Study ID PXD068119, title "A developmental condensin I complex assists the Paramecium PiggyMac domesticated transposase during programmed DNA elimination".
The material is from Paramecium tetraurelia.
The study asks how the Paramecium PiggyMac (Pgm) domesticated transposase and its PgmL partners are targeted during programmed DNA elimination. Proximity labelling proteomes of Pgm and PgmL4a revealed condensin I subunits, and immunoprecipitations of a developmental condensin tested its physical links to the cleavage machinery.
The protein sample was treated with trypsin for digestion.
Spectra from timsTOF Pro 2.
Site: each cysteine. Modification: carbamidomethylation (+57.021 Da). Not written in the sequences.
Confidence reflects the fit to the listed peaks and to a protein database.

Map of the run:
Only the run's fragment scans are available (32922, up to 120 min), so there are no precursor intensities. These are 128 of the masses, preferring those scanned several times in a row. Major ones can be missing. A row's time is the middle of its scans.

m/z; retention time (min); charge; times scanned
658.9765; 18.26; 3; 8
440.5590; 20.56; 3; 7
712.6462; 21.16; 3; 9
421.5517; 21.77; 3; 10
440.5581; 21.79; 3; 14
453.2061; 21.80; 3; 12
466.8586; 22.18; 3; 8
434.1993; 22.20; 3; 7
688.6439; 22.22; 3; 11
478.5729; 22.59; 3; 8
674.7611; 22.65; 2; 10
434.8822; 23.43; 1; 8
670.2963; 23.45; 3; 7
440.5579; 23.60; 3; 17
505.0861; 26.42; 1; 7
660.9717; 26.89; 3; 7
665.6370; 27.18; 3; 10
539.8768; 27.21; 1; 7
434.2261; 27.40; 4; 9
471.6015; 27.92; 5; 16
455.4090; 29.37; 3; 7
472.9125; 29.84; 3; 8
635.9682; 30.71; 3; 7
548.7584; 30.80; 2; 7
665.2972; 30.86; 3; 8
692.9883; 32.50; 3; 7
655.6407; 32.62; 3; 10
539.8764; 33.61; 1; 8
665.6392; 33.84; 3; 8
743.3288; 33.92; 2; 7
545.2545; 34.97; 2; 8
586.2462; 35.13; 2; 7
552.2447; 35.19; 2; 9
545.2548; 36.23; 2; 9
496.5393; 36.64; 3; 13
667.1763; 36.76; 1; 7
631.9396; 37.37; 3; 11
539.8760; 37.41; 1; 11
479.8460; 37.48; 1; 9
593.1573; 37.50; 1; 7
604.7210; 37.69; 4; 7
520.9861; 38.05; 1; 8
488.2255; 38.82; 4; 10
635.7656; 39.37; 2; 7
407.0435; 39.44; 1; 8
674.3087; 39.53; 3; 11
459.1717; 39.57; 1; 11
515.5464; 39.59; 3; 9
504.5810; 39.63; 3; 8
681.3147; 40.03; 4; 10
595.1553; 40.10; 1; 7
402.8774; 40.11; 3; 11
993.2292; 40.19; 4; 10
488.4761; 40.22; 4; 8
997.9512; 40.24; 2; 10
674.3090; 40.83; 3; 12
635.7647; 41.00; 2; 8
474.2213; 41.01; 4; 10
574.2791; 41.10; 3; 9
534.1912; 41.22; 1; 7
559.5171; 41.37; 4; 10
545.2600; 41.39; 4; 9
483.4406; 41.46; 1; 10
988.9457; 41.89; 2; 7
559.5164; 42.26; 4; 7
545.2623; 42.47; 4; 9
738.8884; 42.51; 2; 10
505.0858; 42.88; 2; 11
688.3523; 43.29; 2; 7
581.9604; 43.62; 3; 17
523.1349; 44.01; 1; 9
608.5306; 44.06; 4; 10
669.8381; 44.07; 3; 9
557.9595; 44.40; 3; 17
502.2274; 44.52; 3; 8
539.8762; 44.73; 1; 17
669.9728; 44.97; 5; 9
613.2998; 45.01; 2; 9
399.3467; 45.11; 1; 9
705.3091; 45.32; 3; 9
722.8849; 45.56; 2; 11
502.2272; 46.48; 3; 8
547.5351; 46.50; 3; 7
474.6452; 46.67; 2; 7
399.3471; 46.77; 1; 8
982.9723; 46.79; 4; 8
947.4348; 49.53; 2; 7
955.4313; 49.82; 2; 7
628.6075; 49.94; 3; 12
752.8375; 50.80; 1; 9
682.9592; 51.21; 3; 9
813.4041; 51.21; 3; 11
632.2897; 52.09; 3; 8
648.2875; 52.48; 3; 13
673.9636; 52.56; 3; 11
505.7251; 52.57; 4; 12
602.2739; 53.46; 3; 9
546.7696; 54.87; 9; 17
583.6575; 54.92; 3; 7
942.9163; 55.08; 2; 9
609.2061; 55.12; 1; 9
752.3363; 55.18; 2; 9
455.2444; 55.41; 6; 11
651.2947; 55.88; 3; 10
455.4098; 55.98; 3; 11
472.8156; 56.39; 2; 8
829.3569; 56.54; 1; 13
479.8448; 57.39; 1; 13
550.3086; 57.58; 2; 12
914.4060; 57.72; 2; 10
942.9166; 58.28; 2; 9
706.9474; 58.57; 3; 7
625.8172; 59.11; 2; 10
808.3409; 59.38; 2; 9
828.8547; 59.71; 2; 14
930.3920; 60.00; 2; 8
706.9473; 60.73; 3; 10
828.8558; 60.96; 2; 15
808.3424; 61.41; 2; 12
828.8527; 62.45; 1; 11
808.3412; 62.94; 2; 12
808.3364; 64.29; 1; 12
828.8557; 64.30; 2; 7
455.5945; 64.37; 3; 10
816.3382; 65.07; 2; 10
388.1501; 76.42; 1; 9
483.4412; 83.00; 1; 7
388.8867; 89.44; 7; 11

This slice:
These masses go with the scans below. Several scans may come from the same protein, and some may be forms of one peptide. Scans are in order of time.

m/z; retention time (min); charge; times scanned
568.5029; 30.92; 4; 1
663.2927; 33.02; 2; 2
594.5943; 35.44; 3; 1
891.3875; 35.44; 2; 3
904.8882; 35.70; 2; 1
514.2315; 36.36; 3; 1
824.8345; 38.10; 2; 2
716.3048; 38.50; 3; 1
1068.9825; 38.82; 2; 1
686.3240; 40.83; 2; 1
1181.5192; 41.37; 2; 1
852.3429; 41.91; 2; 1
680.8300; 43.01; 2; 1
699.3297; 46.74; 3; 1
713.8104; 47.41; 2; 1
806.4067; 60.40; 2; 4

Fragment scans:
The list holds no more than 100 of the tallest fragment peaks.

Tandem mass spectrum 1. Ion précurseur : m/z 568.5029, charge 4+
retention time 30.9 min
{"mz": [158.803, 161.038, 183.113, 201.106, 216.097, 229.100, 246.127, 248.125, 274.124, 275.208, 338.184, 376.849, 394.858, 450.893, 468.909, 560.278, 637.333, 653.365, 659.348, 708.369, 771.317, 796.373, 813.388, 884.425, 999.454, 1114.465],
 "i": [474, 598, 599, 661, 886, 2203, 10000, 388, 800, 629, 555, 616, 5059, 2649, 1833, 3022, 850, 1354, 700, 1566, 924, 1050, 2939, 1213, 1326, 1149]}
Assignments: int. NT at 216.10, a2 at 246.13, b2 at 274.12, y2 at 275.21, y5 at 653.37, y6-NH3 at 796.37, y6 at 813.39, y7 at 884.43, y8 at 999.45
Potential peptides:
- CITDGTHCVEVDACNTYKK [90%]
From: 51A surface protein (Q94710)

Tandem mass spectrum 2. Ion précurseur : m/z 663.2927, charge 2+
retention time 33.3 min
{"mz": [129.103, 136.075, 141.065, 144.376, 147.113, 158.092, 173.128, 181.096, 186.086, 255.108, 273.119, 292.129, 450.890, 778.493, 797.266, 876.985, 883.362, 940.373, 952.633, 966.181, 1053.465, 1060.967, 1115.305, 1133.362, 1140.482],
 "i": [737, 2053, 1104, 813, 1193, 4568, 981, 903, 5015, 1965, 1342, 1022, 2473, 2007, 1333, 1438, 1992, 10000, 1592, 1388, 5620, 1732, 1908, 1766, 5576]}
Assignments: y1-H2O at 129.10, y1 at 147.11, a2 at 158.09, b2 at 186.09, b3-H2O at 255.11, b3 at 273.12, y7 at 883.36, y8 at 940.37, y9 at 1053.47, y10 at 1140.48
Potential peptides:
- NASLGCSWDSTK [90%]
From: 51A surface protein (Q94710)

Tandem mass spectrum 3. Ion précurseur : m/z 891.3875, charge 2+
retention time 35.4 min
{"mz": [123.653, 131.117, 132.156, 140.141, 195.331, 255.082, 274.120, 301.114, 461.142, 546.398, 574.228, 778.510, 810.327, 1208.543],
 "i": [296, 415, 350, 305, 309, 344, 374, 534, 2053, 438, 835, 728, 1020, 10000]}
Assignments: b2 at 274.12, int. DNA at 301.11, int. CDNA at 461.14, b5 at 574.23, y7 at 810.33, y11 at 1208.54
Potential peptides:
- ICDNAPTSLTTDDACK [60%]
From: 51A surface protein (Q94710), if the peptide is right

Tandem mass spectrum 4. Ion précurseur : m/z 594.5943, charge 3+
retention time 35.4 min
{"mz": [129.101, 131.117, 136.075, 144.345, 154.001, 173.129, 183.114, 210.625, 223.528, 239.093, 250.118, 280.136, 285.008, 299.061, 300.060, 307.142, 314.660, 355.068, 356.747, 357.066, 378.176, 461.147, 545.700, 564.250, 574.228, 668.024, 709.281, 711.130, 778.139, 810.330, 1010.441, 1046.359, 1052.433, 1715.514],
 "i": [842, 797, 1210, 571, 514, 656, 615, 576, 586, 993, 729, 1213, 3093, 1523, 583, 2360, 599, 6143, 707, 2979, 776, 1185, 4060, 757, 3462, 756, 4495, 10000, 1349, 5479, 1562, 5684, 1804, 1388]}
Assignments: y1-H2O at 129.10, y2 at 307.14, y3 at 378.18, int. CDNA at 461.15, b5 at 574.23, y6 at 709.28, y7 at 810.33, y9 at 1010.44
Potential peptides:
- ICDNAPTSLTTDDACK [90%]
From: 51A surface protein (Q94710)

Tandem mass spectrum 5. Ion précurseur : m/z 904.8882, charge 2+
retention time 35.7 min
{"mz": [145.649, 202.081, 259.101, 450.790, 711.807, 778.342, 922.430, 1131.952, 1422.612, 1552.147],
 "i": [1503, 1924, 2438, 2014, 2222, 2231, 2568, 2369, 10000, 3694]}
Assignments: b2 at 202.08, b3 at 259.10, y12^2+ at 711.81, y8 at 922.43, y12 at 1422.61
Potential peptides:
- SNGQPCGWTGTQCIDK [90%]
From: 51A surface protein (Q94710)

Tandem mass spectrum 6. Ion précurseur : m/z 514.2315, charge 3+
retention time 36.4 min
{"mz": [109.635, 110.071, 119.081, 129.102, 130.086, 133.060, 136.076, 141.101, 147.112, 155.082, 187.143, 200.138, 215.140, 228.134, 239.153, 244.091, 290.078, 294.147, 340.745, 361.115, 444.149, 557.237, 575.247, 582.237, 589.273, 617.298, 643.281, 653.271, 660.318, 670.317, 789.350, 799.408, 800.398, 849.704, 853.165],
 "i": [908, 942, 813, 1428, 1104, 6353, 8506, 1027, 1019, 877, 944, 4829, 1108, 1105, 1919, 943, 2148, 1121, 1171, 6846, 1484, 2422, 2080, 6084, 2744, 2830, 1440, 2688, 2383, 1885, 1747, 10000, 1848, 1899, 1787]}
Assignments: y1-H2O at 129.10, y1-NH3 at 130.09, y1 at 147.11, b2 at 290.08, y2 at 294.15, b3 at 361.12, b5-H2O at 557.24, b5 at 575.25, y4 at 582.24, y5-CH4SO at 589.27, y11-H2O^2+ at 617.30, y5 at 653.27, b6-H2O at 670.32, y7-CH4SO at 789.35
Potential peptides:
- CEAITIEAACQM[+15.9949]K [99%]
From: 51A surface protein (Q94710)

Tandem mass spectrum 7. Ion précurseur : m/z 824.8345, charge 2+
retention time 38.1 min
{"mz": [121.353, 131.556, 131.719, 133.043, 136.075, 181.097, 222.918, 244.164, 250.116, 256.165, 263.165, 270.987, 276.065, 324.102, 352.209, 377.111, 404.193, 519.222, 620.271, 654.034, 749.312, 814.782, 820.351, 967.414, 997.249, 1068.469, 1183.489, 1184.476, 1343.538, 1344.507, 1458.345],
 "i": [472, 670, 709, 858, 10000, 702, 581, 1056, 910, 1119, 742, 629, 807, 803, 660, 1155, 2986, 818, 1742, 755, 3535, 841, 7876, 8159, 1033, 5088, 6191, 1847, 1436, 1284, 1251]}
Assignments: C(cam) immonium at 133.04, Y immonium at 136.08, y2 at 244.16, int. CD at 276.07, int. YC at 324.10, int. CDT at 377.11, y3 at 404.19, y4 at 519.22, y5 at 620.27, y6 at 749.31, y7 at 820.35, y8 at 967.41, y9 at 1068.47, y10 at 1183.49, y11 at 1343.54
Potential peptides:
- AAYCDTFAETDCPK [99%]
From: 51A surface protein (Q94710)

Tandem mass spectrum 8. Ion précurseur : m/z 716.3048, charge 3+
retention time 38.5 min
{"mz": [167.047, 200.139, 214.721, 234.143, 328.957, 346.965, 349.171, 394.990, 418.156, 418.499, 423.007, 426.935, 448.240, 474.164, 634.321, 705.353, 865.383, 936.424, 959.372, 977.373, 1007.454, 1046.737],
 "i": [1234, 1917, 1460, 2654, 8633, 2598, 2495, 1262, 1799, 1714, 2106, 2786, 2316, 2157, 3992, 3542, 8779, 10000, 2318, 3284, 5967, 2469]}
Assignments: b2 at 200.14, y2 at 234.14, y3 at 349.17, y4 at 448.24, int. PCTD at 474.16, y5 at 634.32, y6 at 705.35, y7 at 865.38, y8 at 936.42, b9-H2O at 959.37, b9 at 977.37, y9 at 1007.45
Potential peptides:
- AKPCTDCGSYAACAWVDSK [99%]
From: 51A surface protein (Q94710)

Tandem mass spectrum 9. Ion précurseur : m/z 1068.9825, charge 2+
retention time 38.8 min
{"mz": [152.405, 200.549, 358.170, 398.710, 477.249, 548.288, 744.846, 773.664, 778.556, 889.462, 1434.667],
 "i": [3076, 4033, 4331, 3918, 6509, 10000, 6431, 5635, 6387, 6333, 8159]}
Assignments: y4 at 477.25, y5 at 548.29, y8 at 889.46, y14 at 1434.67
Potential peptides:
- SGGGCVANGACSVANVQAACVK [60%]
From: 51A surface protein (Q94710), if the peptide is right

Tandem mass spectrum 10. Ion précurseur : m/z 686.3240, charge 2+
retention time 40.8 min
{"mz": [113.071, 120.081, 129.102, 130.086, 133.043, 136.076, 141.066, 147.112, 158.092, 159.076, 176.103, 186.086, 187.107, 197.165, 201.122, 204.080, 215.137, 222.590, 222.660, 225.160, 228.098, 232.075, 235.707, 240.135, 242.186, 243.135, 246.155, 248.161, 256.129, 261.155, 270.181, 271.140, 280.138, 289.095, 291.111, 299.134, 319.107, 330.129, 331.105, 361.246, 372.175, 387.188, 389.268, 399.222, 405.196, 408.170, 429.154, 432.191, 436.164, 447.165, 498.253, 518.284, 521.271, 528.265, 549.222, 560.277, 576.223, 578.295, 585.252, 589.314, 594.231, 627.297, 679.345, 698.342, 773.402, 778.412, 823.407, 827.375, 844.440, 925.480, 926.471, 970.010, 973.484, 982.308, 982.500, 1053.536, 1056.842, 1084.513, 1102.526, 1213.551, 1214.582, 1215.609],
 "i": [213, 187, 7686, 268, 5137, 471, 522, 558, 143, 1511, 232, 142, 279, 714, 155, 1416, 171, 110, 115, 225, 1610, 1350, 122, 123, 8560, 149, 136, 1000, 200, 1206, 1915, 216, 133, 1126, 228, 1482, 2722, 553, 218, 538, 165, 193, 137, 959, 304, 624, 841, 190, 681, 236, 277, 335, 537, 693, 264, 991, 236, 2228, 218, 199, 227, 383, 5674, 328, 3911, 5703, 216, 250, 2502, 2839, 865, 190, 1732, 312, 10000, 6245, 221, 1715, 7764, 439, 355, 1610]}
Assignments: F immonium at 120.08, y1-H2O at 129.10, y1-NH3 at 130.09, C(cam) immonium at 133.04, b2-H2O at 141.07, y1 at 147.11, b2 at 159.08, int. VT at 201.12, int. AC-CO at 204.08, int. IT at 215.14, int. AC at 232.08, y2 at 248.16, int. CAG at 289.10, a3 at 291.11, b3 at 319.11, y3 at 361.25, b5-H2O at 429.15, int. TGCI at 432.19, int. CAGF at 436.16, b5 at 447.17, y4 at 521.27, b6-H2O at 576.22, y5 at 578.30, b6 at 594.23, y6 at 679.35, y7 at 778.41, y8 at 925.48, y9 at 982.50, y10 at 1053.54
Potential peptides:
- SACAGFVTGCITK [99%]
From: 51A surface protein (Q94710)

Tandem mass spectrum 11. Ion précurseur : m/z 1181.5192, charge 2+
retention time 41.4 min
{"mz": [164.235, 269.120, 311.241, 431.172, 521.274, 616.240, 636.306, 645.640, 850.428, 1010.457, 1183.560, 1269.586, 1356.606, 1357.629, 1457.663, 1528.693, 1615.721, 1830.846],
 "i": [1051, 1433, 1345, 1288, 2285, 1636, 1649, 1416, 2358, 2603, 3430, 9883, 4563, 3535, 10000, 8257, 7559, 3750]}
Assignments: y4 at 521.27, b6-NH3 at 616.24, y5 at 636.31, y7 at 850.43, y8 at 1010.46, y11 at 1269.59, y12 at 1356.61, y13 at 1457.66, y14 at 1528.69, y15 at 1615.72, y17 at 1830.85
Potential peptides:
- VGCTNTNSATSSTACTLDCTLK [90%]
From: 51A surface protein (Q94710)

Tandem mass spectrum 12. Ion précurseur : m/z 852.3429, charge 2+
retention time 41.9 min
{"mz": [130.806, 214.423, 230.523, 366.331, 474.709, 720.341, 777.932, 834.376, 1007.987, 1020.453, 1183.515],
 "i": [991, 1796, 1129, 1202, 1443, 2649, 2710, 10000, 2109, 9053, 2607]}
Assignments: y7 at 720.34, y8 at 834.38, y9 at 1020.45, y10 at 1183.52
Potential peptides:
- STGDCYWNGAACVDK [90%]
From: 51A surface protein (Q94710)

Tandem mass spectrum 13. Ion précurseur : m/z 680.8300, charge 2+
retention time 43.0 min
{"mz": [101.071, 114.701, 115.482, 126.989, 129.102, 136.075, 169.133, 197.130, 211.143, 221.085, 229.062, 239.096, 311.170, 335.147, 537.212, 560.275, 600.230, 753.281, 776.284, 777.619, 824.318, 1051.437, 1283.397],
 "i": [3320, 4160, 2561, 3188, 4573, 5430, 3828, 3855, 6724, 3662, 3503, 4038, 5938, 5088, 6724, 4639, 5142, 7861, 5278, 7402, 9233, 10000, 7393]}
Assignments: b2 at 211.14, int. PVN at 311.17, y2 at 335.15, y4 at 537.21, y6 at 753.28, y7 at 824.32, y9 at 1051.44
Potential peptides:
- LPVNLATDSDCR [99%]
From: 51A surface protein (Q94710)

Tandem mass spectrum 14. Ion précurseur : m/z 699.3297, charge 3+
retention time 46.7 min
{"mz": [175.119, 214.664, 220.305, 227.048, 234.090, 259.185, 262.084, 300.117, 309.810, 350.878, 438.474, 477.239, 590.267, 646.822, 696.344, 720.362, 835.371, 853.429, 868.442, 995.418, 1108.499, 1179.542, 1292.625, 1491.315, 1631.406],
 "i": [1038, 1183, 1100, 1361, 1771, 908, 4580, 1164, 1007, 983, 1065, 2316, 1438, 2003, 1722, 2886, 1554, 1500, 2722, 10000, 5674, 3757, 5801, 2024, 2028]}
Assignments: y1 at 175.12, a2 at 234.09, b2 at 262.08, y4 at 477.24, y10^2+ at 590.27, y11^2+ at 646.82, y12^2+ at 696.34, y6 at 720.36, y15^2+ at 853.43, y8 at 995.42, y9 at 1108.50, y10 at 1179.54, y11 at 1292.63
Potential peptides:
- TCENSLVLAICDKDTSNR [99%]
From: 51A surface protein (Q94710)

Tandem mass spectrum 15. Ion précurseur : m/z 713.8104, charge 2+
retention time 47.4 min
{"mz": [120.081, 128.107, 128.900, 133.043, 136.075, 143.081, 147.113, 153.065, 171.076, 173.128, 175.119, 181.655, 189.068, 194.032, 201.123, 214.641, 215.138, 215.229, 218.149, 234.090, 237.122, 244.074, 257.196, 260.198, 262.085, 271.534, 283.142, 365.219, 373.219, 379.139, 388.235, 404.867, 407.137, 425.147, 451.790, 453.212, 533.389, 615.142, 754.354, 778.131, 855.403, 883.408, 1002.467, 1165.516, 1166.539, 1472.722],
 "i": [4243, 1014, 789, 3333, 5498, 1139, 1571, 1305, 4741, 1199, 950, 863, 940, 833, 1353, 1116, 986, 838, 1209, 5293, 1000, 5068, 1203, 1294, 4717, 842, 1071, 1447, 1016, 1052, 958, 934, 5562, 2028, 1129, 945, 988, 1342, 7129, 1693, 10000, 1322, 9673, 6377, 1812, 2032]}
Assignments: F immonium at 120.08, a1 at 133.04, Y immonium at 136.08, y1 at 147.11, y2-NH3 at 201.12, y2 at 218.15, a2 at 234.09, b2-H2O at 244.07, b2 at 262.09, y3 at 365.22, b3-H2O at 407.14, b3 at 425.15, y7 at 754.35, y8 at 855.40, y9 at 1002.47
Potential peptides:
- CTYFTGCTAFAK [99%]
From: 51A surface protein (Q94710)

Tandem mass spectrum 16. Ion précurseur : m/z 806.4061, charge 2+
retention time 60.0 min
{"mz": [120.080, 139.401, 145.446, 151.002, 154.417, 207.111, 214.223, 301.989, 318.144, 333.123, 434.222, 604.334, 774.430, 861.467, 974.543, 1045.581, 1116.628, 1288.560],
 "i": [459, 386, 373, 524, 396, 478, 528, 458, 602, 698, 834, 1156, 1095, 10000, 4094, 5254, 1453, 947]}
Assignments: F immonium at 120.08, a2 at 207.11, b3-H2O at 318.14, int. TCA at 333.12, y4 at 434.22, y6 at 604.33, y8 at 774.43, y9 at 861.47, y10 at 974.54, y11 at 1045.58, y12 at 1116.63
Potential peptides:
- FSTCAAISGIGLTDAK [90%]
From: 51A surface protein (Q94710)

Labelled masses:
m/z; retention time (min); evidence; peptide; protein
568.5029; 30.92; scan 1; CITDGTHCVEVDACNTYKK; 51A surface protein (Q94710)
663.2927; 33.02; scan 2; NASLGCSWDSTK; 51A surface protein (Q94710)
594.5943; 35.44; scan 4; ICDNAPTSLTTDDACK; 51A surface protein (Q94710)
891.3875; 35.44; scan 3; ICDNAPTSLTTDDACK (uncertain); 51A surface protein (Q94710), if the peptide is right
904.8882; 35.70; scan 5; SNGQPCGWTGTQCIDK; 51A surface protein (Q94710)
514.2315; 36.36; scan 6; CEAITIEAACQM[+15.9949]K; 51A surface protein (Q94710)
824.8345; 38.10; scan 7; AAYCDTFAETDCPK; 51A surface protein (Q94710)
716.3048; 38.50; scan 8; AKPCTDCGSYAACAWVDSK; 51A surface protein (Q94710)
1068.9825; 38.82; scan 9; SGGGCVANGACSVANVQAACVK (uncertain); 51A surface protein (Q94710), if the peptide is right
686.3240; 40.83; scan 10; SACAGFVTGCITK; 51A surface protein (Q94710)
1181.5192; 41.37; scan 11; VGCTNTNSATSSTACTLDCTLK; 51A surface protein (Q94710)
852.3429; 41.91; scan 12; STGDCYWNGAACVDK; 51A surface protein (Q94710)
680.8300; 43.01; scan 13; LPVNLATDSDCR; 51A surface protein (Q94710)
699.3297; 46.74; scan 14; TCENSLVLAICDKDTSNR; 51A surface protein (Q94710)
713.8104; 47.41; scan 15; CTYFTGCTAFAK; 51A surface protein (Q94710)
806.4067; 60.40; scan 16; FSTCAAISGIGLTDAK; 51A surface protein (Q94710)

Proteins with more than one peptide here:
- Scans 1, 2, 4, 5, 6, 7, 8, 10, 11, 12, 13, 14, 15 and 16: 14 peptides of 51A surface protein (Q94710). These scans cover residues 39-50, 67-111, 124-142, 173-184, 235-250, 313-325, 499-516, 565-593, 747-761, 925-946 and 1081-1096 of its 2717 residues. Scans 3 and 9 may belong here too.